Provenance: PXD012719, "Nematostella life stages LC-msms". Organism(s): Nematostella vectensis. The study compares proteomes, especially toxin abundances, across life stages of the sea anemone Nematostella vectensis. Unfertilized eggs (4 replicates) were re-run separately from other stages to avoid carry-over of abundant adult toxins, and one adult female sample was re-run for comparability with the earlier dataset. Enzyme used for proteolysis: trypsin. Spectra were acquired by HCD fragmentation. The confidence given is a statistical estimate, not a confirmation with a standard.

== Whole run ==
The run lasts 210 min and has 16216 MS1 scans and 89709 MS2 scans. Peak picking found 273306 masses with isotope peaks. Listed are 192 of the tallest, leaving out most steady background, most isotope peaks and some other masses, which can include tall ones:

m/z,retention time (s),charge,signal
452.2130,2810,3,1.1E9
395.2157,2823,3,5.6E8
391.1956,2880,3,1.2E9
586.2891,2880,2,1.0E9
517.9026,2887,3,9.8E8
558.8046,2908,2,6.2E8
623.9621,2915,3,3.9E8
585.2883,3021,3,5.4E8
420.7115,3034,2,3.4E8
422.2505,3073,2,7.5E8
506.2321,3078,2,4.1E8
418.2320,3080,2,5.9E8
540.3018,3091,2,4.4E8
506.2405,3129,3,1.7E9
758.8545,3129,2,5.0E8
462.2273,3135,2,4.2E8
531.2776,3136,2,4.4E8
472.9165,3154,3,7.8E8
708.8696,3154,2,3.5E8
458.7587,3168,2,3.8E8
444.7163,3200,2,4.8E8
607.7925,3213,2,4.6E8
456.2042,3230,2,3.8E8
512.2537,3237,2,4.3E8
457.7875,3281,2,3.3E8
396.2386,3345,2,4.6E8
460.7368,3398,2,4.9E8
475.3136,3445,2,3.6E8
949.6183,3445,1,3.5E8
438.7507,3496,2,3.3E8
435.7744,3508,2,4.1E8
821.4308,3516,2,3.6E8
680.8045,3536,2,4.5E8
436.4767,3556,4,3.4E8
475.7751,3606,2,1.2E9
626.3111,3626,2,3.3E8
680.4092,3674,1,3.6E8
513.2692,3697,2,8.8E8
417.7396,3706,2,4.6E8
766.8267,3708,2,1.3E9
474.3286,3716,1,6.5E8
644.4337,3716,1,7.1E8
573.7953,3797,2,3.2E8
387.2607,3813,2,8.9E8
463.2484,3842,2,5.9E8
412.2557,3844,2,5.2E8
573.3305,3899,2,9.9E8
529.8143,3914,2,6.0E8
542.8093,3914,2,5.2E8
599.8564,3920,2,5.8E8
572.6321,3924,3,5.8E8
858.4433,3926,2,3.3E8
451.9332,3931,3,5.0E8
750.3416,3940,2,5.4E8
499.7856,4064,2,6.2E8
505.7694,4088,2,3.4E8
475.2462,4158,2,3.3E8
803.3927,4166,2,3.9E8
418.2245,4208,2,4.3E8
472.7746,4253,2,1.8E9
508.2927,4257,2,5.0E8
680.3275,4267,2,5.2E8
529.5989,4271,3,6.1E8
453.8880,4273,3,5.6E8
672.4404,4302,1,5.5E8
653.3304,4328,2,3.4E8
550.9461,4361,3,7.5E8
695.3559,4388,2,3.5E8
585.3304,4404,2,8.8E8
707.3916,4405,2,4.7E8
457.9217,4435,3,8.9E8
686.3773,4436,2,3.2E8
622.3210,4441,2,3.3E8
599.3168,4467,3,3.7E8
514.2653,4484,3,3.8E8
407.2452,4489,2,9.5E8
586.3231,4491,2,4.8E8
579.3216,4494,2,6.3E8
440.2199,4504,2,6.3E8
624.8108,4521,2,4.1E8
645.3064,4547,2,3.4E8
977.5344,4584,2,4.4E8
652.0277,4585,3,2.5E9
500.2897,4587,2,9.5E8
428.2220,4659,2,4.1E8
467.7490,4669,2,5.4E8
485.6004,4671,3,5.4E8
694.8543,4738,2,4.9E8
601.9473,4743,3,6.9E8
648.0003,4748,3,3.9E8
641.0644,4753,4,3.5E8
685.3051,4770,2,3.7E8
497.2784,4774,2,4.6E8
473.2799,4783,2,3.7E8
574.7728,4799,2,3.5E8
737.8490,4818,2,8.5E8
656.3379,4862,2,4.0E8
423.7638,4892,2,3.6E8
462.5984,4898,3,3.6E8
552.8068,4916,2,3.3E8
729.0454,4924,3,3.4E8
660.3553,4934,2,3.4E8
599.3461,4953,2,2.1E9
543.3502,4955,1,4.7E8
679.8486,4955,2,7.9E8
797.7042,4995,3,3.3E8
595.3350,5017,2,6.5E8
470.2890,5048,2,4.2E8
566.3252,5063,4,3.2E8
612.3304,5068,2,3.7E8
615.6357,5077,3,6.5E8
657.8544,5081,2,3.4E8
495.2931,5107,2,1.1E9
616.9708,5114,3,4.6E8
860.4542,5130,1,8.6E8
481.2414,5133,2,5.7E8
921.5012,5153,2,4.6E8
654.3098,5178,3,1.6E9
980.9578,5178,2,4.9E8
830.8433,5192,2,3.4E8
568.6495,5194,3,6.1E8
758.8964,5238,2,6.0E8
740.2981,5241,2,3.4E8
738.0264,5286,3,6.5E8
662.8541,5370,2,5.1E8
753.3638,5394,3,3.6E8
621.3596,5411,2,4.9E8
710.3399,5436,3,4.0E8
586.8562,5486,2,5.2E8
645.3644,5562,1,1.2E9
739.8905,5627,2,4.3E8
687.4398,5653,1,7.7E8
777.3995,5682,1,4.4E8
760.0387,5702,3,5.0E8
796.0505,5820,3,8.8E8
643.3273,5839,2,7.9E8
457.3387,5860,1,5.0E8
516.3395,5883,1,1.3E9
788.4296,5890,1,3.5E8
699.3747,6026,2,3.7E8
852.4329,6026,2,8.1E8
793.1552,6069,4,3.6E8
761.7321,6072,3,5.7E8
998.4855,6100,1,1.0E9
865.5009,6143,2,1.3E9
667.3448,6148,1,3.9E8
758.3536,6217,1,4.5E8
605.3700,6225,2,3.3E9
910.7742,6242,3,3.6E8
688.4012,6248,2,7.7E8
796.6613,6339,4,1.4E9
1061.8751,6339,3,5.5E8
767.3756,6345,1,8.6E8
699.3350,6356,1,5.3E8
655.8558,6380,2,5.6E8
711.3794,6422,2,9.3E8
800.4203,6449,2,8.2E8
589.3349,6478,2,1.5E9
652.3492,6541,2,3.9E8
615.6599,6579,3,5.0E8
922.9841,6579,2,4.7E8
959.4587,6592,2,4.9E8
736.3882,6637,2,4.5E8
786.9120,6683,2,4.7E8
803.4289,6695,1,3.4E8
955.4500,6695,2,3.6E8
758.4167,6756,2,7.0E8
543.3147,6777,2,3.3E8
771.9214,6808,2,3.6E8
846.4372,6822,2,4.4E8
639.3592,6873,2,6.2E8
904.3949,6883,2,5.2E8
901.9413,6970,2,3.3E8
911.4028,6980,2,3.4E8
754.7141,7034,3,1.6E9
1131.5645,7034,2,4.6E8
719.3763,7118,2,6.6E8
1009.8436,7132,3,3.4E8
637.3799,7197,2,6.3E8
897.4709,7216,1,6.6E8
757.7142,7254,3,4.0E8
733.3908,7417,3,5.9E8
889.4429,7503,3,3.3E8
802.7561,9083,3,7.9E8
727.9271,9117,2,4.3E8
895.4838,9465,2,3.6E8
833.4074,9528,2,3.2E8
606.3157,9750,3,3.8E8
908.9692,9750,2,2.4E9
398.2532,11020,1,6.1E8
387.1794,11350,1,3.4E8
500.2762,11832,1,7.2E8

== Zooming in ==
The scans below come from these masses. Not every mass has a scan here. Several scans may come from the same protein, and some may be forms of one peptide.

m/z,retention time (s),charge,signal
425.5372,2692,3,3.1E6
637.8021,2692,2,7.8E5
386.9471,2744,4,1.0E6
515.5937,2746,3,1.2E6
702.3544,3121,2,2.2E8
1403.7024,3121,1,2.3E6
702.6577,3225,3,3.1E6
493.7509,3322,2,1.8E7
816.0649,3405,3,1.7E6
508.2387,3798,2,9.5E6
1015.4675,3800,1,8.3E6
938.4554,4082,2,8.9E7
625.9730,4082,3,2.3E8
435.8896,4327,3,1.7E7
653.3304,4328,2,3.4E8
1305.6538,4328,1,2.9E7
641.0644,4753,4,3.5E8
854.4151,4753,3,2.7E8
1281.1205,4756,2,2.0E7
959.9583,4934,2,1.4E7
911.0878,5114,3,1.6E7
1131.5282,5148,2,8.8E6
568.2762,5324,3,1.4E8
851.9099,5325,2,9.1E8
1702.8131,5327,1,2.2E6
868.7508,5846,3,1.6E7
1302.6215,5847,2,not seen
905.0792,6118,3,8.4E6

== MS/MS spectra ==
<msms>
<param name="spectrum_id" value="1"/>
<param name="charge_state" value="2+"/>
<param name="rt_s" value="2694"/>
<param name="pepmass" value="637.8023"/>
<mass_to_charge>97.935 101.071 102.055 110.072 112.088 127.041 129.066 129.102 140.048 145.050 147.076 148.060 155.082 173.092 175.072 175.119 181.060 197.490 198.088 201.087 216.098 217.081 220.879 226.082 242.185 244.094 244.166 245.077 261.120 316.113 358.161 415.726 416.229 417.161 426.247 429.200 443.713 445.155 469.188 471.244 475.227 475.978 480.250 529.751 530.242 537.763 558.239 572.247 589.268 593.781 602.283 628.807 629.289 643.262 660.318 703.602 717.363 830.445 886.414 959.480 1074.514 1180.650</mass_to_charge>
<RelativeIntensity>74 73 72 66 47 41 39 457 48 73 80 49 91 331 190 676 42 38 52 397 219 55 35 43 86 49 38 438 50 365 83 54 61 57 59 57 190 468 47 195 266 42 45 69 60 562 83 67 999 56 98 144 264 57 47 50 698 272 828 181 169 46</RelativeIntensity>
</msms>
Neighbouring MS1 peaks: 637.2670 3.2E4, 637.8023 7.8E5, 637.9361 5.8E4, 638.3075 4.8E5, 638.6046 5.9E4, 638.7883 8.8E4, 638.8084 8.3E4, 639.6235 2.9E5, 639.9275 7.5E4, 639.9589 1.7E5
What it could be:
#1 AEDELKNANDR	0.99
Protein: Tropomyosin (NEMVEDRAFT_v1g237239, Q6S5G5)
Interpreted peaks:
mz,ion
175.119,y1
475.227,y4
589.268,y5
717.363,y6
830.445,y7
415.726,y7²⁺
959.480,y8
480.250,y8²⁺
1074.514,y9
537.763,y9²⁺
602.283,y10²⁺
201.087,b2
316.113,b3
445.155,b4
558.239,b5
572.247,y5-NH3
471.244,y8-H2O²⁺
173.092,a2
417.161,a4
530.242,a5
629.289,precursor-NH3²⁺
217.081,ED-CO internal
242.185,LK internal
245.077,ED internal
358.161,DEL internal
102.055,E immonium
112.088,R-NH3 immonium

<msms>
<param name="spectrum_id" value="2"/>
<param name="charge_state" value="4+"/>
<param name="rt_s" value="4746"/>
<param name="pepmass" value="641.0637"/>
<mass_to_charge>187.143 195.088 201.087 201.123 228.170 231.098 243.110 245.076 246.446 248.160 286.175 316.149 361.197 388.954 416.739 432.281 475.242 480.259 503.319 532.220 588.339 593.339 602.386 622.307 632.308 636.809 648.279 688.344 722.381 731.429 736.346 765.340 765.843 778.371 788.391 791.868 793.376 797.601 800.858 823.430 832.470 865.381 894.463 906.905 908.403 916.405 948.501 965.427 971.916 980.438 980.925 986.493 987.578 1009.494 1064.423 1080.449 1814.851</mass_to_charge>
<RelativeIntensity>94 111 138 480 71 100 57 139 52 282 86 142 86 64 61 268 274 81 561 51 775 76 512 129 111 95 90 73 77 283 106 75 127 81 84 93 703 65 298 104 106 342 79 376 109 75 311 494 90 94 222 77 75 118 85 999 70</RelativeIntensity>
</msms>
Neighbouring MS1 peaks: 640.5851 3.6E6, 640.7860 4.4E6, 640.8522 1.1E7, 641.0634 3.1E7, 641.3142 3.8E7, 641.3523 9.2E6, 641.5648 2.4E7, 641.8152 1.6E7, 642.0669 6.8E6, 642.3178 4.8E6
What it could be:
#1 AEDELKNANDRADSAETEVAALTK	0.90
Protein: Tropomyosin (NEMVEDRAFT_v1g237239, Q6S5G5)
Interpreted peaks:
mz,ion
248.160,y2
432.281,y4
503.319,y5
602.386,y6
731.429,y7
832.470,y8
416.739,y8²⁺
201.087,b2
765.340,b14²⁺
800.858,b15²⁺
865.381,b16²⁺
980.438,b18²⁺
722.381,y14-H2O²⁺
906.905,b17-H2O²⁺
971.916,b18-NH3²⁺
636.809,precursor-NH3⁴⁺
286.175,ALT internal
765.843,b14²⁺+i

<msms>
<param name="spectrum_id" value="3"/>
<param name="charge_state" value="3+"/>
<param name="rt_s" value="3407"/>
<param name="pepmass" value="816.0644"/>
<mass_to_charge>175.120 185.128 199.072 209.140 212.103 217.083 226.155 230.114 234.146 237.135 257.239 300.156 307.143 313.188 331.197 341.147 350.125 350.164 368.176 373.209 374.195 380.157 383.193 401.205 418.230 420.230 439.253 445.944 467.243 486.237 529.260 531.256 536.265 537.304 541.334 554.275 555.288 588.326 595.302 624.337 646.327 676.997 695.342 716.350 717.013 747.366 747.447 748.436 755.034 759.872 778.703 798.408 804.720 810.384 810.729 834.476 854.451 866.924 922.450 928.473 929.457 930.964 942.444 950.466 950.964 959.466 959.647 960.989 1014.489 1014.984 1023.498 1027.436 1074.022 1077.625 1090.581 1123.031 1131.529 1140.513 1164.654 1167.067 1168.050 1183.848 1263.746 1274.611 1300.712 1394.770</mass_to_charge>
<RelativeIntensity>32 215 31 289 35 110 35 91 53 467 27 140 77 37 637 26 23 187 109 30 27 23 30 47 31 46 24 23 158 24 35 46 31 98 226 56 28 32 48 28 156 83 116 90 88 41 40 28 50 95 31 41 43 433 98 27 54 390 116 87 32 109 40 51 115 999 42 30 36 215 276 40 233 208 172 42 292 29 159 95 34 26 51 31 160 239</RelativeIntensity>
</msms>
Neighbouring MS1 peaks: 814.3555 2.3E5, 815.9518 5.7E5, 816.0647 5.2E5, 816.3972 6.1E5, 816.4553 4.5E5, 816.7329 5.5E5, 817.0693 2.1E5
What it could be:
#1 LADTQGQLTEAEKQADESERAR	0.99
Protein: Tropomyosin (NEMVEDRAFT_v1g237239, Q6S5G5)
Interpreted peaks:
mz,ion
175.120,y1
747.366,y6
374.195,y6²⁺
531.256,y9²⁺
595.302,y10²⁺
695.342,y12²⁺
759.872,y13²⁺
810.384,y14²⁺
866.924,y15²⁺
930.964,y16²⁺
959.466,y17²⁺
1023.498,y18²⁺
1074.022,y19²⁺
716.350,y19³⁺
1131.529,y20²⁺
1167.067,y21²⁺
185.128,b2
300.156,b3
401.205,b4
529.260,b5
928.473,b9
922.450,y16-NH3²⁺
950.466,y17-H2O²⁺
950.964,y17-NH3²⁺
1014.489,y18-H2O²⁺
1014.984,y18-NH3²⁺
1123.031,y20-NH3²⁺
383.193,b4-H2O
373.209,a4
199.072,DT-H2O internal
212.103,TQ-H2O internal
217.083,DT internal
230.114,TQ internal

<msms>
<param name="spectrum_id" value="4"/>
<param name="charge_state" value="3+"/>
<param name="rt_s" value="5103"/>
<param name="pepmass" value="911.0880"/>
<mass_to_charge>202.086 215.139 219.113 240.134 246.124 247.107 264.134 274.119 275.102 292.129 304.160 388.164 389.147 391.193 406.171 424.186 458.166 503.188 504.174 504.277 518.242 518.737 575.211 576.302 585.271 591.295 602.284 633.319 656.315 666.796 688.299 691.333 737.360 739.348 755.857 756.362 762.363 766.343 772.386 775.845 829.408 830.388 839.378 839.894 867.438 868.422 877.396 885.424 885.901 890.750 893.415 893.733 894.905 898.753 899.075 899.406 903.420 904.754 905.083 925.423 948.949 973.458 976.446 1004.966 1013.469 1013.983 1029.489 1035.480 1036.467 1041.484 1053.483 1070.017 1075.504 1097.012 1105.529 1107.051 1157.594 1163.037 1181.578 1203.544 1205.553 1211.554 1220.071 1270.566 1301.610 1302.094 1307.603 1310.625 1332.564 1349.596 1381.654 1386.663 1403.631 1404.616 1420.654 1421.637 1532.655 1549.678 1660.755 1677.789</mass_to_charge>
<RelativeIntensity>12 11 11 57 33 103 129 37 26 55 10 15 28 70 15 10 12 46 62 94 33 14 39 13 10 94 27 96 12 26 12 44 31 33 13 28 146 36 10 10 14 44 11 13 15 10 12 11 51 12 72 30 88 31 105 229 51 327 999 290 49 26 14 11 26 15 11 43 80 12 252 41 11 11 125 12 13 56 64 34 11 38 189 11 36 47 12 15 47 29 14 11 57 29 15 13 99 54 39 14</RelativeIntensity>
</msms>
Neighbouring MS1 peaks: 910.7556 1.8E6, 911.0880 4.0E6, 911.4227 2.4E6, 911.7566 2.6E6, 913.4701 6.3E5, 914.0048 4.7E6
What it could be:
#1 QYNDALERTEEAEKQYEEISER with an M+1 precursor	0.99
Protein: Tropomyosin (NEMVEDRAFT_v1g237239, Q6S5G5)
Interpreted peaks:
mz,ion
304.160,y2
391.193,y3
504.277,y4
633.319,y5
762.363,y6
925.423,y7
1053.483,y8
1181.578,y9
591.295,y9²⁺
1310.625,y10
1381.654,y11
691.333,y11²⁺
755.857,y12²⁺
948.949,y15²⁺
1013.469,y16²⁺
1070.017,y17²⁺
1105.529,y18²⁺
1163.037,y19²⁺
1220.071,y20²⁺
1301.610,y21²⁺
292.129,b2
406.171,b3
1349.596,b11
1549.678,b13
1677.789,b14
839.378,b14²⁺
903.420,b15²⁺
1035.480,y8-H2O
1036.467,y8-NH3
518.242,y8-H2O²⁺
518.737,y8-NH3²⁺
1004.966,y16-NH3²⁺
1097.012,y18-NH3²⁺
1211.554,y20-NH3²⁺
274.119,b2-H2O
275.102,b2-NH3
388.164,b3-H2O
389.147,b3-NH3
503.188,b4-H2O
504.174,b4-NH3
575.211,b5-NH3
688.299,b6-NH3
1332.564,b11-NH3
666.796,b11-NH3²⁺
1532.655,b13-NH3
766.343,b13-H2O²⁺
1660.755,b14-NH3
830.388,b14-H2O²⁺
894.905,b15-NH3²⁺
976.446,b16-NH3²⁺
1205.553,b20-NH3²⁺
264.134,a2
904.754,precursor-H2O³⁺
905.083,precursor-NH3³⁺
756.362,y12²⁺+i

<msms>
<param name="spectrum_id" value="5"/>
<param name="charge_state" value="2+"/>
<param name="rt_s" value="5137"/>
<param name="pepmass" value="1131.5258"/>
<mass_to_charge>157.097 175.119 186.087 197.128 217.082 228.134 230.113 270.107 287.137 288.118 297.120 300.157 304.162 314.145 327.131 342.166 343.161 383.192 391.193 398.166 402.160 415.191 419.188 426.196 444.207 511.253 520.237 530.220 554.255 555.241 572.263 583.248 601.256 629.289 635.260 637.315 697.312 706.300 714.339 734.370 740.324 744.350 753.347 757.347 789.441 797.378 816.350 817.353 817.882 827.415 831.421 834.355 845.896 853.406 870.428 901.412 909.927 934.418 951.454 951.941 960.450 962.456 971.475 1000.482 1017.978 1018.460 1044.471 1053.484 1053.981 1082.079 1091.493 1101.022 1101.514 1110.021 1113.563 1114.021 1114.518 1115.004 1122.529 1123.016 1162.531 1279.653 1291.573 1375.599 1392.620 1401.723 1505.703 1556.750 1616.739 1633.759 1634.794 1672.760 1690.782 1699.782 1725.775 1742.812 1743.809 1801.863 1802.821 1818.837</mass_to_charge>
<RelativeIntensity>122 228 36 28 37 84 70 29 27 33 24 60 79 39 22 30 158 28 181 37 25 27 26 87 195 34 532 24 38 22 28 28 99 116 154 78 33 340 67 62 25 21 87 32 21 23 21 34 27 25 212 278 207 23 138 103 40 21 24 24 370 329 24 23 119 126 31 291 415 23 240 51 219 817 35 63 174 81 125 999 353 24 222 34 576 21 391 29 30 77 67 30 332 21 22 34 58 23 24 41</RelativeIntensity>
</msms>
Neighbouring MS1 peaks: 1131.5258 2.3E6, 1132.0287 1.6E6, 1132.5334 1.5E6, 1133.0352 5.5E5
What it could be:
#1 [+43.0058]-LADTQGQLTEAEKQADESER	0.70
#2 none of these	0.30
Protein: Tropomyosin (NEMVEDRAFT_v1g237239, Q6S5G5), if the peptide is right
Interpreted peaks:
mz,ion
175.119,y1
304.162,y2
391.193,y3
520.237,y4
635.260,y5
706.300,y6
834.355,y7
962.456,y8
1091.493,y9
1162.531,y10
1291.573,y11
1392.620,y12
1505.703,y13
753.347,y13²⁺
1633.759,y14
1690.782,y15
845.896,y15²⁺
1818.837,y16
909.927,y16²⁺
960.450,y17²⁺
1053.484,y19²⁺
157.097,b1
228.134,b2
343.161,b3
444.207,b4
572.263,b5
629.289,b6
757.347,b7
870.428,b8
971.475,b9
1556.750,b14
1742.812,b16
1044.471,b19²⁺
287.137,y2-NH3
816.350,y7-H2O
1375.599,y12-NH3
744.350,y13-H2O²⁺
1616.739,y14-NH3
1672.760,y15-H2O
901.412,y16-NH3²⁺
951.454,y17-H2O²⁺
951.941,y17-NH3²⁺
426.196,b4-H2O
554.255,b5-H2O
555.241,b5-NH3
740.324,b7-NH3
853.406,b8-NH3
1725.775,b16-NH3
1122.529,precursor-H2O²⁺
1123.016,precursor-NH3²⁺
186.087,QG internal
217.082,DT internal
230.113,TQ internal
270.107,ADT-H2O internal
288.118,ADT internal
314.145,QGQ internal
402.160,DTQG internal
415.191,TQGQ internal
1053.981,y19²⁺+i
1743.809,b16+i

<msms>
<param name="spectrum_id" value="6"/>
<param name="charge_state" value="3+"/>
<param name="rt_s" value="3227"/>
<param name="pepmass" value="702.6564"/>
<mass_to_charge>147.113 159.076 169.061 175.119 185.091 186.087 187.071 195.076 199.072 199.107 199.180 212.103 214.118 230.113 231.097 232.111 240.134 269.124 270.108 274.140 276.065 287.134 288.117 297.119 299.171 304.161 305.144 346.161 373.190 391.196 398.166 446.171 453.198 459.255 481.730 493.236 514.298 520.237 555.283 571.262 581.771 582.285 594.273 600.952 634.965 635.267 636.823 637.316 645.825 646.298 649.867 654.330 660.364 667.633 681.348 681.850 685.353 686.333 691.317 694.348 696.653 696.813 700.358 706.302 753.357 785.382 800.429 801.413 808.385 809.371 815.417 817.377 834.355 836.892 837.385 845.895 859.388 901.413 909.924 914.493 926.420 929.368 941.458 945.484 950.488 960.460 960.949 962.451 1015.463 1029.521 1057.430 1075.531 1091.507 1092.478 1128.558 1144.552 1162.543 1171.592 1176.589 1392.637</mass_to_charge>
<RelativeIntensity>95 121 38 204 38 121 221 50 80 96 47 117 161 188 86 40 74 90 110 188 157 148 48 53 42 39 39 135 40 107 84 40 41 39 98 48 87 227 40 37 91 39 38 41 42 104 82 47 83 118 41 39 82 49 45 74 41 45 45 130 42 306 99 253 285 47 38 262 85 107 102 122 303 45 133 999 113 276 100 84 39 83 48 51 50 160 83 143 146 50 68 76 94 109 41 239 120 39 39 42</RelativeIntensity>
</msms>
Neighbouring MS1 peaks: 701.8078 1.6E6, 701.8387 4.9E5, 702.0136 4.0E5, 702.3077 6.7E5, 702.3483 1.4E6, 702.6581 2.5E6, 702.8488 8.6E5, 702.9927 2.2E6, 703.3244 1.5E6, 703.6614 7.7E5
What it could be:
#1 ADTQGQLTEAEKQADESER	0.99
Protein: Tropomyosin (NEMVEDRAFT_v1g237239, Q6S5G5)
Interpreted peaks:
mz,ion
175.119,y1
304.161,y2
391.196,y3
520.237,y4
635.267,y5
706.302,y6
834.355,y7
962.451,y8
481.730,y8²⁺
1091.507,y9
1162.543,y10
581.771,y10²⁺
646.298,y11²⁺
1392.637,y12
696.813,y12²⁺
753.357,y13²⁺
817.377,y14²⁺
845.895,y15²⁺
909.924,y16²⁺
960.460,y17²⁺
187.071,b2
288.117,b3
1015.463,b10
287.134,y2-NH3
373.190,y3-H2O
808.385,y14-H2O²⁺
836.892,y15-H2O²⁺
837.385,y15-NH3²⁺
901.413,y16-NH3²⁺
169.061,b2-H2O
270.108,b3-H2O
398.166,b4-H2O
926.420,b9-H2O
159.076,a2
696.653,precursor-H2O³⁺
186.087,QG internal
212.103,TQ-H2O internal
230.113,TQ internal
231.097,TE internal
299.171,GQL internal

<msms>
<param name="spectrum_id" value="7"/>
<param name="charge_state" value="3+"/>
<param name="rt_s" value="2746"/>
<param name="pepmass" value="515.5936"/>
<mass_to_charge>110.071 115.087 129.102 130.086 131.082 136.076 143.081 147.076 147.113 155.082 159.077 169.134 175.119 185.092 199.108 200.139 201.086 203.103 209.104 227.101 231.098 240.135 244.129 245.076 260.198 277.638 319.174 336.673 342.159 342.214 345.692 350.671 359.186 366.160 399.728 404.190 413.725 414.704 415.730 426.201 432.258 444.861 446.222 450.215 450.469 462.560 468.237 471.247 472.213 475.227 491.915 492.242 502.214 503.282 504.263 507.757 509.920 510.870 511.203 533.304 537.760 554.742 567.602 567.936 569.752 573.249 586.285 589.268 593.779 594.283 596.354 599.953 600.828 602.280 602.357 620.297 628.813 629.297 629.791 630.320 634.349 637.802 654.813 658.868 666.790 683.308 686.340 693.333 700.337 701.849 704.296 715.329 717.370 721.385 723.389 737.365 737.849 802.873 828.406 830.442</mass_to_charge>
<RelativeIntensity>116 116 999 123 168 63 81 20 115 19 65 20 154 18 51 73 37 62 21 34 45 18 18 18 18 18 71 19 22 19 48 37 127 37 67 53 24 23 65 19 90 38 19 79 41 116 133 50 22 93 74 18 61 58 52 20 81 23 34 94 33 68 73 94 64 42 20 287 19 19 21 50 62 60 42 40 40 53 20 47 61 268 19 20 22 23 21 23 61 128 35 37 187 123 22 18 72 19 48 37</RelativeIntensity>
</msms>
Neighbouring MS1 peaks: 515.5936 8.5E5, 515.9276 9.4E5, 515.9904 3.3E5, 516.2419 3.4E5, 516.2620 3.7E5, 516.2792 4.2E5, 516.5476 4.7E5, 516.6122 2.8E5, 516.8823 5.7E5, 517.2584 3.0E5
Compared with scan 1, this peptide measures about 270.17 Da heavier. Shared peaks include scan 1's y1, y4, y5, y6, y7, y7²⁺, y9²⁺ and y10²⁺. Moved by the same mass: scan 1's b3 to 586.285 (b6 here), b4 to 715.329 (b7 here), b5 to 828.406 (b8 here).
What it could be:
#1 AAKAEDELKNANDR	0.99
Protein: Tropomyosin (NEMVEDRAFT_v1g237239, Q6S5G5)
Interpreted peaks:
mz,ion
175.119,y1
404.190,y3
475.227,y4
589.268,y5
717.370,y6
359.186,y6²⁺
830.442,y7
415.730,y7²⁺
537.760,y9²⁺
602.280,y10²⁺
637.802,y11²⁺
701.849,y12²⁺
468.237,y12³⁺
737.365,y13²⁺
491.915,y13³⁺
143.081,b2
342.214,b4
586.285,b6
715.329,b7
828.406,b8
414.704,b8²⁺
700.337,y6-NH3
350.671,y6-NH3²⁺
471.247,y8-H2O²⁺
593.779,y10-NH3²⁺
629.297,y11-NH3²⁺
693.333,y12-NH3²⁺
115.087,a2
509.920,precursor-NH3³⁺
594.283,y10-NH3²⁺+i

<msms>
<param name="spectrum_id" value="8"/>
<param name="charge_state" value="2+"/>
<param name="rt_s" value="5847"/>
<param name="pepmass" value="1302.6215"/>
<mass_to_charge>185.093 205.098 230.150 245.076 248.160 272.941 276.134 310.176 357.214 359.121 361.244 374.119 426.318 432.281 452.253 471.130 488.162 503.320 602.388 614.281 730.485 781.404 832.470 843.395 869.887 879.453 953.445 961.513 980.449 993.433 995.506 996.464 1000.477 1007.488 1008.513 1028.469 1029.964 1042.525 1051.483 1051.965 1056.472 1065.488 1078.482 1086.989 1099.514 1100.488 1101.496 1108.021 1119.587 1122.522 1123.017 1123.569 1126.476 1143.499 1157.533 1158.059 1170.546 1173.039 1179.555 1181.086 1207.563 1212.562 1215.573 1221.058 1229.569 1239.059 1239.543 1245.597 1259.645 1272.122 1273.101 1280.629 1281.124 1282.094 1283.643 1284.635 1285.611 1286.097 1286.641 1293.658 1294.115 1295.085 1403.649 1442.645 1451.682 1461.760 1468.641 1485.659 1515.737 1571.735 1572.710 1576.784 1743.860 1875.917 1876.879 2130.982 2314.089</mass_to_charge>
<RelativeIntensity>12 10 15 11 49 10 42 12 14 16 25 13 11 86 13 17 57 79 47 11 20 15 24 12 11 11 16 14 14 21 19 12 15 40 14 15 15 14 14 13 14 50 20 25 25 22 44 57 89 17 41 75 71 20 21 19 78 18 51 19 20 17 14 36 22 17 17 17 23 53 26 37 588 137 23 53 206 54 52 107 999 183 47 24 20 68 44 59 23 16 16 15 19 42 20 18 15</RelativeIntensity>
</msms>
Compared with scan 2, the neutral mass is about 43.00 Da heavier. The peaks in common include scan 2's y2, y4, y5, y6 and y8.
What it could be:
#1 [+43.0058]-AEDELKNANDRADSAETEVAALTK	0.85
#2 none of these	0.15
Protein: Tropomyosin (NEMVEDRAFT_v1g237239, Q6S5G5)
Interpreted peaks:
mz,ion
248.160,y2
361.244,y3
432.281,y4
503.320,y5
602.388,y6
832.470,y8
961.513,y9
1119.587,y11
1461.760,y14
1576.784,y15
1875.917,y18
1123.569,y21²⁺
1181.086,y22²⁺
1245.597,y23²⁺
359.121,b3
488.162,b4
843.395,b7
1028.469,b9
1143.499,b10
1485.659,b13
1572.710,b14
1051.483,b19²⁺
1086.989,b20²⁺
1122.522,b21²⁺
1229.569,b23²⁺
230.150,y2-H2O
1743.860,y17-H2O
1126.476,b10-NH3
1468.641,b13-NH3
993.433,b18-NH3²⁺
1078.482,b20-NH3²⁺
1170.546,b22-NH3²⁺
1221.058,b23-NH3²⁺
1000.477,a9
1294.115,precursor-NH3²⁺
245.076,ED internal
357.214,AALT internal
374.119,EDE internal
1123.017,b21²⁺+i

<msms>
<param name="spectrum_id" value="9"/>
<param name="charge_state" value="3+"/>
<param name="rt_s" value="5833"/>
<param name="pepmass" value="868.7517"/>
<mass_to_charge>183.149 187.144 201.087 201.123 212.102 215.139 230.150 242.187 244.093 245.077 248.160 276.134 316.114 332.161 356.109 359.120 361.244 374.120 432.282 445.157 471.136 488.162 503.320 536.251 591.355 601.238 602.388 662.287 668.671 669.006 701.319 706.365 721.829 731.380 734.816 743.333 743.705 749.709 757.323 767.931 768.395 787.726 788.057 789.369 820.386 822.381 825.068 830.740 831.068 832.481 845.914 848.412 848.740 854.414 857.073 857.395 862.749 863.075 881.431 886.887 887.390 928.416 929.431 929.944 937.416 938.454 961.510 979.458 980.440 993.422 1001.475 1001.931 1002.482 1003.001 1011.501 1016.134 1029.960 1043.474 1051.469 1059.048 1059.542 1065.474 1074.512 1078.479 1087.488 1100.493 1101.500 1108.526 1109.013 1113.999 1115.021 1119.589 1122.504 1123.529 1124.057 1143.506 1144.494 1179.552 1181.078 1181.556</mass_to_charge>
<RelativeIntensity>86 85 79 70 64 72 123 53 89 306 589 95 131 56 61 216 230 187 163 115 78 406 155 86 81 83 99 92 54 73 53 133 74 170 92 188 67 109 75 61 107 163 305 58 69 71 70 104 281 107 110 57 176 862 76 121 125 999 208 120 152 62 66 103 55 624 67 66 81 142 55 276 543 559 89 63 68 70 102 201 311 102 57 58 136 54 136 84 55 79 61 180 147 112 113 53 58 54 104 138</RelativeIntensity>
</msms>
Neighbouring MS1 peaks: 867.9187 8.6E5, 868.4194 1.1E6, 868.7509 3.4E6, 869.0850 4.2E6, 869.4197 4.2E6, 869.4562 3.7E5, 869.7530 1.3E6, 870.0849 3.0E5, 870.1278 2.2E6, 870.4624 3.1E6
The same neutral mass as scan 8, at another charge and at about the same time. Recurring here: that scan's y3, y4, y5, y6, y8, y9, y11 and y22²⁺.
What it could be:
#1 [+43.0058]-AEDELKNANDRADSAETEVAALTK	0.80
#2 none of these	0.20
Protein: Tropomyosin (NEMVEDRAFT_v1g237239, Q6S5G5), if the peptide is right
Interpreted peaks:
mz,ion
248.160,y2
361.244,y3
432.282,y4
503.320,y5
602.388,y6
832.481,y8
961.510,y9
1119.589,y11
731.380,y14²⁺
845.914,y16²⁺
881.431,y17²⁺
938.454,y18²⁺
1059.048,y20²⁺
1181.078,y22²⁺
787.726,y22³⁺
830.740,y23³⁺
244.093,b2
359.120,b3
488.162,b4
743.333,b13²⁺
886.887,b16²⁺
937.416,b17²⁺
1001.931,b18²⁺
1051.469,b19²⁺
1122.504,b21²⁺
230.150,y2-H2O
929.944,y18-NH3²⁺
734.816,b13-NH3²⁺
928.416,b17-H2O²⁺
993.422,b18-NH3²⁺
1078.479,b20-NH3²⁺
1113.999,b21-NH3²⁺
862.749,precursor-H2O³⁺
863.075,precursor-NH3³⁺
187.144,LT-CO internal
201.087,AE internal
215.139,LT internal
242.187,LK internal
245.077,ED internal
356.109,EDE-H2O internal
374.120,EDE internal
788.057,y22³⁺+i
831.068,y23³⁺+i
887.390,b16²⁺+i
1059.542,y20²⁺+i

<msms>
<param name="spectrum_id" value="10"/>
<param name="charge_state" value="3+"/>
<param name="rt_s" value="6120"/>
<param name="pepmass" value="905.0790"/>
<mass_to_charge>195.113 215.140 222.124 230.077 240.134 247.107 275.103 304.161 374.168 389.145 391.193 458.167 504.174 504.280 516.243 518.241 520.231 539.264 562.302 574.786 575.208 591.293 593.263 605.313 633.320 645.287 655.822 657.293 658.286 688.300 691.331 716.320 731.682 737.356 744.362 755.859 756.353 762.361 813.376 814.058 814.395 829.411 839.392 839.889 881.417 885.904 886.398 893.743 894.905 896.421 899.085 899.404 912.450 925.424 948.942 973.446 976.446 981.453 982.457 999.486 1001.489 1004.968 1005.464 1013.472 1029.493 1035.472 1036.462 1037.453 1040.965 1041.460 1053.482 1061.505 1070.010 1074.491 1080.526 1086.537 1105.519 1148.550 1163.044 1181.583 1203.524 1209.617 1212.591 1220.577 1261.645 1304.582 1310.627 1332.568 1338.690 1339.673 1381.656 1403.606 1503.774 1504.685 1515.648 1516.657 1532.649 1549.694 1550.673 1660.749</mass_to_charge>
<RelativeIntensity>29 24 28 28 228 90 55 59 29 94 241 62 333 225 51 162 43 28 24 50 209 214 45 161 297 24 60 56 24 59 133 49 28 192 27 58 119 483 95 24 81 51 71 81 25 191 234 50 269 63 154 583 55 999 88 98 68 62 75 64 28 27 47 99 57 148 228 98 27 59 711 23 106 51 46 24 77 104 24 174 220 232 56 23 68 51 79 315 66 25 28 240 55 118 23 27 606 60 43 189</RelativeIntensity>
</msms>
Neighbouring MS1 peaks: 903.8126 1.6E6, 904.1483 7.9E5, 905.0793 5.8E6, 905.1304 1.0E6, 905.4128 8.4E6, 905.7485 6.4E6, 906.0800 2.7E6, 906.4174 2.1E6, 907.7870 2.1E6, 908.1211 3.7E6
What it could be:
#1 [-17.0265]-QYNDALERTEEAEKQYEEISER	0.99
Protein: Tropomyosin (NEMVEDRAFT_v1g237239, Q6S5G5)
Interpreted peaks:
mz,ion
304.161,y2
391.193,y3
504.280,y4
633.320,y5
762.361,y6
925.424,y7
1053.482,y8
1181.583,y9
591.293,y9²⁺
1310.627,y10
655.822,y10²⁺
1381.656,y11
691.331,y11²⁺
755.859,y12²⁺
948.942,y15²⁺
1013.472,y16²⁺
1070.010,y17²⁺
1105.519,y18²⁺
1163.044,y19²⁺
275.103,b2
389.145,b3
504.174,b4
575.208,b5
688.300,b6
973.446,b8
1074.491,b9
1203.524,b10
1332.568,b11
1403.606,b12
1532.649,b13
1660.749,b14
894.905,b15²⁺
976.446,b16²⁺
1040.965,b17²⁺
374.168,y3-NH3
744.362,y6-H2O
1035.472,y8-H2O
1036.462,y8-NH3
518.241,y8-H2O²⁺
1004.968,y16-NH3²⁺
1061.505,y17-NH3²⁺
593.263,b10-H2O²⁺
885.904,b15-H2O²⁺
886.398,b15-NH3²⁺
247.107,a2
1304.582,a11
899.085,precursor-H2O³⁺
899.404,precursor-NH3³⁺
230.077,ND internal
516.243,ERTE internal
1005.464,y16-NH3²⁺+i
1041.460,b17²⁺+i

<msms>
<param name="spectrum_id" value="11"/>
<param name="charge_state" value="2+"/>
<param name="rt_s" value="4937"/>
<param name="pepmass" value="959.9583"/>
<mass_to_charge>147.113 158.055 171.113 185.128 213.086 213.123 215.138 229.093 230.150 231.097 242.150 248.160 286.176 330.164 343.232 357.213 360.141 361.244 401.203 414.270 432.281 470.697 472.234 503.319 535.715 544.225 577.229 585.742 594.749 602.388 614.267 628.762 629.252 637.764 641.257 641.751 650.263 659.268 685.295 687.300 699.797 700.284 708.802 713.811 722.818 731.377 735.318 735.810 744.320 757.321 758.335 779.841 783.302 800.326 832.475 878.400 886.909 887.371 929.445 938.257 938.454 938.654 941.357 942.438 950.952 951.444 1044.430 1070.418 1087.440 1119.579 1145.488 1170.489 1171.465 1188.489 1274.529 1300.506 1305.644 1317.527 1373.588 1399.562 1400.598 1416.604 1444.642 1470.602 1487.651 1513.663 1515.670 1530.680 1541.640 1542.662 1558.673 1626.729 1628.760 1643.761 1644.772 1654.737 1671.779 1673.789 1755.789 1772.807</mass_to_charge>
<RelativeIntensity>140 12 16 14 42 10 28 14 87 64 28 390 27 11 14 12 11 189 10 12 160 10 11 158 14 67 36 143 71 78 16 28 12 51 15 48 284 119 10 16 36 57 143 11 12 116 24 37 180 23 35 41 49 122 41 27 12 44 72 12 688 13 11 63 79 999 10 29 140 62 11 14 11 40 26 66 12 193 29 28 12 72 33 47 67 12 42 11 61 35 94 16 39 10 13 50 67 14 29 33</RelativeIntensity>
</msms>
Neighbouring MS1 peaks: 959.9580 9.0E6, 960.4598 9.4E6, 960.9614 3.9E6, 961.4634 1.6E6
What it could be:
#1 [+43.0058]-NANDRADSAETEVAALTK	0.35
#2 none of these	0.65
Protein: Tropomyosin (NEMVEDRAFT_v1g237239, Q6S5G5), if the peptide is right
Interpreted peaks:
mz,ion
147.113,y1
248.160,y2
361.244,y3
432.281,y4
503.319,y5
602.388,y6
832.475,y8
1119.579,y11
1305.644,y13
731.377,y14²⁺
158.055,b1
229.093,b2
614.267,b5
685.295,b6
800.326,b7
887.371,b8
1087.440,b10
544.225,b10²⁺
1188.489,b11
594.749,b11²⁺
1317.527,b12
659.268,b12²⁺
1416.604,b13
708.802,b13²⁺
1487.651,b14
744.320,b14²⁺
1558.673,b15
779.841,b15²⁺
1671.779,b16
1772.807,b17
886.909,b17²⁺
230.150,y2-H2O
343.232,y3-H2O
414.270,y4-H2O
1673.789,y16-NH3
783.302,b7-NH3
470.697,b9-H2O²⁺
1070.418,b10-NH3
535.715,b10-NH3²⁺
1170.489,b11-H2O
1171.465,b11-NH3
585.742,b11-H2O²⁺
1300.506,b12-NH3
650.263,b12-H2O²⁺
1399.562,b13-NH3
699.797,b13-H2O²⁺
700.284,b13-NH3²⁺
1470.602,b14-NH3
735.318,b14-H2O²⁺
735.810,b14-NH3²⁺
1541.640,b15-NH3
1654.737,b16-NH3
1755.789,b17-NH3
878.400,b17-NH3²⁺
1530.680,a15
1643.761,a16
950.952,precursor-H2O²⁺
951.444,precursor-NH3²⁺
171.113,VA internal
185.128,AL internal
213.086,ET-H2O internal
215.138,LT internal
231.097,ET internal
242.150,VAA internal
286.176,ALT internal
330.164,TEV internal
357.213,AALT internal
360.141,ETE internal
401.203,TEVA internal
1644.772,a16+i

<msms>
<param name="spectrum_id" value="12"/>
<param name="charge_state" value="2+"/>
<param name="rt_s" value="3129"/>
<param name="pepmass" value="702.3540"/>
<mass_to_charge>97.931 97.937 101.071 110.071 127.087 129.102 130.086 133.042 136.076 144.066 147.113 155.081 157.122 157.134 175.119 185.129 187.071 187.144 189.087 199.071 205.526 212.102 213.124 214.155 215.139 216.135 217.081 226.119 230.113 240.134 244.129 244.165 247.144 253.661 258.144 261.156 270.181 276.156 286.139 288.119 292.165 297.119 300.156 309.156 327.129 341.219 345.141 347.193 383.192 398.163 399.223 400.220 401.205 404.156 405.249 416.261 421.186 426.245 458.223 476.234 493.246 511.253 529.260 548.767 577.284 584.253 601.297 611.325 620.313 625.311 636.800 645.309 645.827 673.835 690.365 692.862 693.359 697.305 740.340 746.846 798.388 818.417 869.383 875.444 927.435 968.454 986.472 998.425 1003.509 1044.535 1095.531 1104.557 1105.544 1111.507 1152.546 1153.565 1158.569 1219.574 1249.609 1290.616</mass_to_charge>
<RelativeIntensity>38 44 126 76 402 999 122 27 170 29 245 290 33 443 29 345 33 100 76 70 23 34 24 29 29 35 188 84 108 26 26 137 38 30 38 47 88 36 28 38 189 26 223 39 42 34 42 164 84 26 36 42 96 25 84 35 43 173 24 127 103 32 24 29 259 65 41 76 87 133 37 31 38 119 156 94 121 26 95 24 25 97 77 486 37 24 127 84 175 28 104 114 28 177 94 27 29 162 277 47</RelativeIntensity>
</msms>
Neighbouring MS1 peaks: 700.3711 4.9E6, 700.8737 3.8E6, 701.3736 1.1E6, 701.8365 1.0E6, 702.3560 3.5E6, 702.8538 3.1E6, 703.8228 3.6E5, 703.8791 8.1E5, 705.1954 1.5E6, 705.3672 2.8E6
Relative to scan 3, this peptide measures about 1042.48 Da lighter. The peaks in common include scan 3's b2, b3, b4 and b5.
What it could be:
#1 LADTQGQLTEAEK	0.99
Protein: Tropomyosin (NEMVEDRAFT_v1g237239, Q6S5G5)
Interpreted peaks:
mz,ion
147.113,y1
276.156,y2
347.193,y3
476.234,y4
577.284,y5
690.365,y6
818.417,y7
875.444,y8
1003.509,y9
1104.557,y10
1219.574,y11
1290.616,y12
185.129,b2
300.156,b3
401.205,b4
529.260,b5
129.102,y1-H2O
130.086,y1-NH3
258.144,y2-H2O
458.223,y4-H2O
986.472,y9-NH3
493.246,y9-H2O²⁺
601.297,y11-H2O²⁺
636.800,y12-H2O²⁺
383.192,b4-H2O
511.253,b5-H2O
697.305,b7-NH3
1111.507,b11-NH3
157.134,a2
693.359,precursor-H2O²⁺
187.071,AD internal
187.144,LT-CO internal
189.087,DT-CO internal
199.071,DT-H2O internal
212.102,TQ-H2O internal
215.139,LT internal
217.081,DT internal
230.113,TQ internal
288.119,ADT internal
327.129,DTQ-H2O internal
345.141,DTQ internal
400.220,GQLT internal
101.071,Q immonium
Apparently also in the isolation window: YKIEEGVYC[+57.0215]NK, charge 2, m/z 701.84; its peaks: y2 261.156, b2 292.165, b3 405.249, y3 421.186, y4 584.253, y6 740.340, y7 869.383, y8 998.425

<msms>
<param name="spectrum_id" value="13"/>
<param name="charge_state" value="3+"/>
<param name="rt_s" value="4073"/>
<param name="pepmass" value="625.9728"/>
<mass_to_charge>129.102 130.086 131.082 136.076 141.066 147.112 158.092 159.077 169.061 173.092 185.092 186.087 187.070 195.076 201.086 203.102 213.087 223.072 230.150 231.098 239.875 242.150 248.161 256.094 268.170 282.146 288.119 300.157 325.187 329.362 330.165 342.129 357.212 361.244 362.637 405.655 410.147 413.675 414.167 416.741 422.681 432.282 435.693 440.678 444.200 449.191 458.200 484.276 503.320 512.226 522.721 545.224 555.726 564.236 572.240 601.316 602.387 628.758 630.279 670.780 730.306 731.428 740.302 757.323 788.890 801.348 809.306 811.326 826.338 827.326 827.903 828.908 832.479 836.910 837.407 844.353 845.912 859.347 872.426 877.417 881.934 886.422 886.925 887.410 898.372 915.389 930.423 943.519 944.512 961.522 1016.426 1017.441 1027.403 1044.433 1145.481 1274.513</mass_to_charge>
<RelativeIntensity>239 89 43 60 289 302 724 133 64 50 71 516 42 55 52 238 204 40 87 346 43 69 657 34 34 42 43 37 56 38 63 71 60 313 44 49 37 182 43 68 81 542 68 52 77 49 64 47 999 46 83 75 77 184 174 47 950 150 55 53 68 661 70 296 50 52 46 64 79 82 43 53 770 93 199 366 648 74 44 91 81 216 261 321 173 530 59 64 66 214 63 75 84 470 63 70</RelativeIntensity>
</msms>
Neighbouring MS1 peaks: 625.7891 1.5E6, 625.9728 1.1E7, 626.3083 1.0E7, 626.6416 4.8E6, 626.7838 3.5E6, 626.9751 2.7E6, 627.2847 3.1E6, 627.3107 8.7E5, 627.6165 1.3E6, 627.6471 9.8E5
Compared with scan 2, this peptide measures about 685.33 Da lighter. The peaks in common include that scan's y2, y4, y5, y6, y7, y8 and y8²⁺. Moved by the same mass, divided by the ion's charge: scan 2's b14²⁺ to 422.681 (b8²⁺ here), b15²⁺ to 458.200 (b9²⁺ here), b16²⁺ to 522.721 (b10²⁺ here).
What it could be:
#1 NANDRADSAETEVAALTK	0.99
Protein: Tropomyosin (NEMVEDRAFT_v1g237239, Q6S5G5)
Interpreted peaks:
mz,ion
147.112,y1
248.161,y2
361.244,y3
432.282,y4
503.320,y5
602.387,y6
731.428,y7
832.479,y8
416.741,y8²⁺
961.522,y9
788.890,y15²⁺
845.912,y16²⁺
186.087,b2
757.323,b7
844.353,b8
422.681,b8²⁺
915.389,b9
458.200,b9²⁺
1044.433,b10
522.721,b10²⁺
1145.481,b11
1274.513,b12
129.102,y1-H2O
130.086,y1-NH3
230.150,y2-H2O
357.212,y7-H2O²⁺
943.519,y9-H2O
836.910,y16-H2O²⁺
837.407,y16-NH3²⁺
872.426,y17-H2O²⁺
169.061,b2-NH3
740.302,b7-NH3
826.338,b8-H2O
827.326,b8-NH3
413.675,b8-H2O²⁺
414.167,b8-NH3²⁺
898.372,b9-NH3
449.191,b9-H2O²⁺
1027.403,b10-NH3
564.236,b11-H2O²⁺
628.758,b12-H2O²⁺
158.092,a2
131.082,SA-CO internal
141.066,SA-H2O internal
159.077,SA internal
173.092,AE-CO internal
187.070,AD internal
201.086,AE internal
203.102,ET-CO internal
213.087,ET-H2O internal
231.098,ET internal
242.150,VAA internal
282.146,EVA-H2O internal
288.119,SAE internal
300.157,EVA internal
330.165,TEV internal

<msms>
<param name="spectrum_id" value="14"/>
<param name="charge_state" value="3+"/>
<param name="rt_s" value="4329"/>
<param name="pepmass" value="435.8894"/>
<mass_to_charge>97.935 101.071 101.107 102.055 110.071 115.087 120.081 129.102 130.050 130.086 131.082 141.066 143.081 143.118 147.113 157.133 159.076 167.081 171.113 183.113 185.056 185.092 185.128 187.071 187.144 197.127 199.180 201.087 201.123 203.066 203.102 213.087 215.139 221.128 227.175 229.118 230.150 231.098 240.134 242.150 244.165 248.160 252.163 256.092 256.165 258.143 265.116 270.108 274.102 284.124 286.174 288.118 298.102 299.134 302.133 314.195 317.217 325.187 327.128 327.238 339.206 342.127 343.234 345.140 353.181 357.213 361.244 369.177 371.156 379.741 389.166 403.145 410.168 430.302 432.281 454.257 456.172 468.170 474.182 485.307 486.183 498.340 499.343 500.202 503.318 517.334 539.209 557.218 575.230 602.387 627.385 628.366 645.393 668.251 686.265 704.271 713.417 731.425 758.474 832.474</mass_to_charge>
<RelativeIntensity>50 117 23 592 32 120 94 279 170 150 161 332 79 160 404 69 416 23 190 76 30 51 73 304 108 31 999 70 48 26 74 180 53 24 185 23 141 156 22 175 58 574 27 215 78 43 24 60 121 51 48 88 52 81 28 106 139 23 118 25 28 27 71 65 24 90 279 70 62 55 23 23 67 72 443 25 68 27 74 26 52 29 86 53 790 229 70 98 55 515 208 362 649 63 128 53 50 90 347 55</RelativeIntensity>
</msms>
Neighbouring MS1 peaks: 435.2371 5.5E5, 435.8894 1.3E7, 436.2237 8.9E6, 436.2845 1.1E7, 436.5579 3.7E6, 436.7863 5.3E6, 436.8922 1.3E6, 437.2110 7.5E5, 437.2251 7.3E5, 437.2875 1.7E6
Against scan 13, this peptide measures about 570.25 Da lighter. Shared peaks include scan 13's y1, y2, y3, y4, y5, y6, y7 and y8. Shifted by that mass: that scan's b7 to 187.071 (b2 here), b8 to 274.102 (b3 here), b9 to 345.140 (b4 here), b10 to 474.182 (b5 here), b11 to 575.230 (b6 here).
What it could be:
#1 ADSAETEVAALTK	0.99
Protein: Tropomyosin (NEMVEDRAFT_v1g237239, Q6S5G5)
Interpreted peaks:
mz,ion
147.113,y1
248.160,y2
361.244,y3
432.281,y4
503.318,y5
252.163,y5²⁺
602.387,y6
731.425,y7
832.474,y8
187.071,b2
274.102,b3
345.140,b4
474.182,b5
575.230,b6
704.271,b7
129.102,y1-H2O
130.086,y1-NH3
230.150,y2-H2O
343.234,y3-H2O
485.307,y5-H2O
713.417,y7-H2O
357.213,y7-H2O²⁺
256.092,b3-H2O
327.128,b4-H2O
456.172,b5-H2O
557.218,b6-H2O
686.265,b7-H2O
159.076,a2
242.150,VAA internal
256.165,AAL internal
270.108,SAE-H2O internal
284.124,AET-H2O internal
286.174,ALT internal
288.118,SAE internal
302.133,AET internal
389.166,SAET internal
403.145,DSAE internal
101.107,K immonium
102.055,E immonium
Apparently also in the isolation window: LLQSLGLK, charge 2, m/z 436.28; its peaks: b2 227.175, y3 317.217, y4 430.302, y5 517.334, y6 645.393, y7 758.474

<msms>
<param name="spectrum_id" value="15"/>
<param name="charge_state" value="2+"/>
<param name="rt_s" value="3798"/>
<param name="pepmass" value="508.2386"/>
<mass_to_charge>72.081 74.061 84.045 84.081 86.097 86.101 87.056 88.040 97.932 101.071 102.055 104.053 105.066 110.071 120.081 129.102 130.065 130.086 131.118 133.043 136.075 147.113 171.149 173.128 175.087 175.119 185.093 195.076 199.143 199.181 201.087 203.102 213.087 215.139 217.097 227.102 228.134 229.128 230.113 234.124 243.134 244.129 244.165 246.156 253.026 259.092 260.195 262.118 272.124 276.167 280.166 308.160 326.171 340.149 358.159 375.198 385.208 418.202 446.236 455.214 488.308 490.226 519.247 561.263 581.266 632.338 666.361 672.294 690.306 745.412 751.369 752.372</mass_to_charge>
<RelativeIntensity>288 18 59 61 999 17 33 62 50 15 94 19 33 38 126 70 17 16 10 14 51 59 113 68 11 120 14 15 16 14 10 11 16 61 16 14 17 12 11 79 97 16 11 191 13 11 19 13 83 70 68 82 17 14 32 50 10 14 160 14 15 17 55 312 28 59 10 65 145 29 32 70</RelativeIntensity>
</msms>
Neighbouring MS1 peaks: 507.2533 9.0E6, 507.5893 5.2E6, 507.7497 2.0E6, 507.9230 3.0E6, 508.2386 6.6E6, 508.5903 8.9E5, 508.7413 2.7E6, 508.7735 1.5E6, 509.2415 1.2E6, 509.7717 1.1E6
What it could be:
#1 [-17.0265]-QTLEDAEAR	0.99
Protein: Tropomyosin (NEMVEDRAFT_v1g237239, Q6S5G5)
Interpreted peaks:
mz,ion
175.119,y1
246.156,y2
375.198,y3
446.236,y4
561.263,y5
690.306,y6
213.087,b2
326.171,b3
455.214,b4
229.128,y2-NH3
672.294,y6-H2O
195.076,b2-H2O
308.160,b3-H2O
84.045,a1
185.093,a2
201.087,AE internal
215.139,TL internal
243.134,LE internal
272.124,AEA internal
340.149,LED-H2O internal
358.159,LED internal
74.061,T immonium
86.097,L/I immonium
88.040,D immonium
101.071,Q immonium
102.055,E immonium

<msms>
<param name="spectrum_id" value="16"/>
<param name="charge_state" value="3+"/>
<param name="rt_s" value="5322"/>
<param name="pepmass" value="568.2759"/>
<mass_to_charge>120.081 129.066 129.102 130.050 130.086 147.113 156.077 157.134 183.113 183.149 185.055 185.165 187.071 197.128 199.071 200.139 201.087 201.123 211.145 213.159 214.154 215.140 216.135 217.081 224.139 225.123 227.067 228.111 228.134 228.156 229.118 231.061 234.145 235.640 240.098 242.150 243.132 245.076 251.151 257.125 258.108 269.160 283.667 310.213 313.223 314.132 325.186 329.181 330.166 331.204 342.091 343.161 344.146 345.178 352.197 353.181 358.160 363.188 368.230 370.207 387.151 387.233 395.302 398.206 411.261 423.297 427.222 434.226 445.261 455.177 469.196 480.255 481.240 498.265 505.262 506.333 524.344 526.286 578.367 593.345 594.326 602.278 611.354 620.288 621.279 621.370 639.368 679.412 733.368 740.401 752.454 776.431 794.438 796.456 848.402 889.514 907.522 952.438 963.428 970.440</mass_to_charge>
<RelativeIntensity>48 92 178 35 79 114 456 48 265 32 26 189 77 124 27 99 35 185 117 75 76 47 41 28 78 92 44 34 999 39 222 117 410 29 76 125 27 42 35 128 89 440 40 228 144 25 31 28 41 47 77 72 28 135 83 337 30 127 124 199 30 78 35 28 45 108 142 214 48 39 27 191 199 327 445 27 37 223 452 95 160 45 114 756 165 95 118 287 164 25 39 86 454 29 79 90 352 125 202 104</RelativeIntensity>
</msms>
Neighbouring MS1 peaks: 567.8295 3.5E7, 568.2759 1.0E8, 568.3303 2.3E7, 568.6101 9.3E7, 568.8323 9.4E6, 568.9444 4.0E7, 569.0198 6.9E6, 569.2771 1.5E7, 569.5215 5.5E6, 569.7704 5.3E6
What it could be:
#1 QLQQLEDDLDAAESK	0.99
Protein: Tropomyosin (NEMVEDRAFT_v1g237239, Q6S5G5)
Interpreted peaks:
mz,ion
147.113,y1
234.145,y2
363.188,y3
434.226,y4
505.262,y5
620.288,y6
733.368,y7
848.402,y8
963.428,y9
242.150,b2
370.207,b3
498.265,b4
611.354,b5
740.401,b6
970.440,b8
129.102,y1-H2O
130.086,y1-NH3
216.135,y2-H2O
345.178,y3-H2O
602.278,y6-H2O
224.139,b2-H2O
225.123,b2-NH3
352.197,b3-H2O
353.181,b3-NH3
480.255,b4-H2O
481.240,b4-NH3
593.345,b5-H2O
594.326,b5-NH3
952.438,b8-H2O
214.154,a2
258.108,DAA internal
344.146,DDL internal
358.160,LED internal
387.151,DAAE internal

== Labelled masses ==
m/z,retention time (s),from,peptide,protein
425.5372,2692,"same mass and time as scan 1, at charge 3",AEDELKNANDR,Tropomyosin (Q6S5G5)
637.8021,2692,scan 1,AEDELKNANDR,Tropomyosin (Q6S5G5)
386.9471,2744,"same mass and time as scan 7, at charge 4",AAKAEDELKNANDR,Tropomyosin (Q6S5G5)
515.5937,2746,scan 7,AAKAEDELKNANDR,Tropomyosin (Q6S5G5)
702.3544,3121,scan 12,LADTQGQLTEAEK,Tropomyosin (Q6S5G5)
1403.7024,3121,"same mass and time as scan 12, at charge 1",LADTQGQLTEAEK,Tropomyosin (Q6S5G5)
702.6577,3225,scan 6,ADTQGQLTEAEKQADESER,Tropomyosin (Q6S5G5)
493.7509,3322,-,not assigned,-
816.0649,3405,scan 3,LADTQGQLTEAEKQADESERAR,Tropomyosin (Q6S5G5)
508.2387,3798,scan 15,[-17.0265]-QTLEDAEAR,Tropomyosin (Q6S5G5)
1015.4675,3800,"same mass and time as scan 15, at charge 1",[-17.0265]-QTLEDAEAR,Tropomyosin (Q6S5G5)
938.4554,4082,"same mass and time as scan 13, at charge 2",NANDRADSAETEVAALTK,Tropomyosin (Q6S5G5)
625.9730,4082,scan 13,NANDRADSAETEVAALTK,Tropomyosin (Q6S5G5)
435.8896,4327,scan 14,ADSAETEVAALTK,Tropomyosin (Q6S5G5)
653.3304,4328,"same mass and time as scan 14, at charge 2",ADSAETEVAALTK,Tropomyosin (Q6S5G5)
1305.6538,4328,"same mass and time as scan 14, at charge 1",ADSAETEVAALTK,Tropomyosin (Q6S5G5)
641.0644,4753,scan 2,AEDELKNANDRADSAETEVAALTK,Tropomyosin (Q6S5G5)
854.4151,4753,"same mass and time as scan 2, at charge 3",AEDELKNANDRADSAETEVAALTK,Tropomyosin (Q6S5G5)
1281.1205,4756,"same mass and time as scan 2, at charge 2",AEDELKNANDRADSAETEVAALTK,Tropomyosin (Q6S5G5)
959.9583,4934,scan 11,[+43.0058]-NANDRADSAETEVAALTK (only a guess),"Tropomyosin (Q6S5G5), if the peptide is right"
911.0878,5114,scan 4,QYNDALERTEEAEKQYEEISER with an M+1 precursor,Tropomyosin (Q6S5G5)
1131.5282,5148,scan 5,[+43.0058]-LADTQGQLTEAEKQADESER (uncertain),"Tropomyosin (Q6S5G5), if the peptide is right"
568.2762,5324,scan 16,QLQQLEDDLDAAESK,Tropomyosin (Q6S5G5)
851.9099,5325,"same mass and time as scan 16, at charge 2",QLQQLEDDLDAAESK,Tropomyosin (Q6S5G5)
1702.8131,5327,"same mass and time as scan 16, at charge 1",QLQQLEDDLDAAESK,Tropomyosin (Q6S5G5)
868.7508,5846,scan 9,[+43.0058]-AEDELKNANDRADSAETEVAALTK (uncertain),"Tropomyosin (Q6S5G5), if the peptide is right"
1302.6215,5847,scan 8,[+43.0058]-AEDELKNANDRADSAETEVAALTK,Tropomyosin (Q6S5G5)
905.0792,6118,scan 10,[-17.0265]-QYNDALERTEEAEKQYEEISER,Tropomyosin (Q6S5G5)

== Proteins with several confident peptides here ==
- Scans 1, 2, 3, 4, 6, 7, 8, 10, 12, 13, 14, 15 and 16: 11 peptides of Tropomyosin (NEMVEDRAFT_v1g237239, Q6S5G5). These scans cover residues 13-85 and 105-126 of its 242 residues. Scans 5, 9 and 11 may belong here too.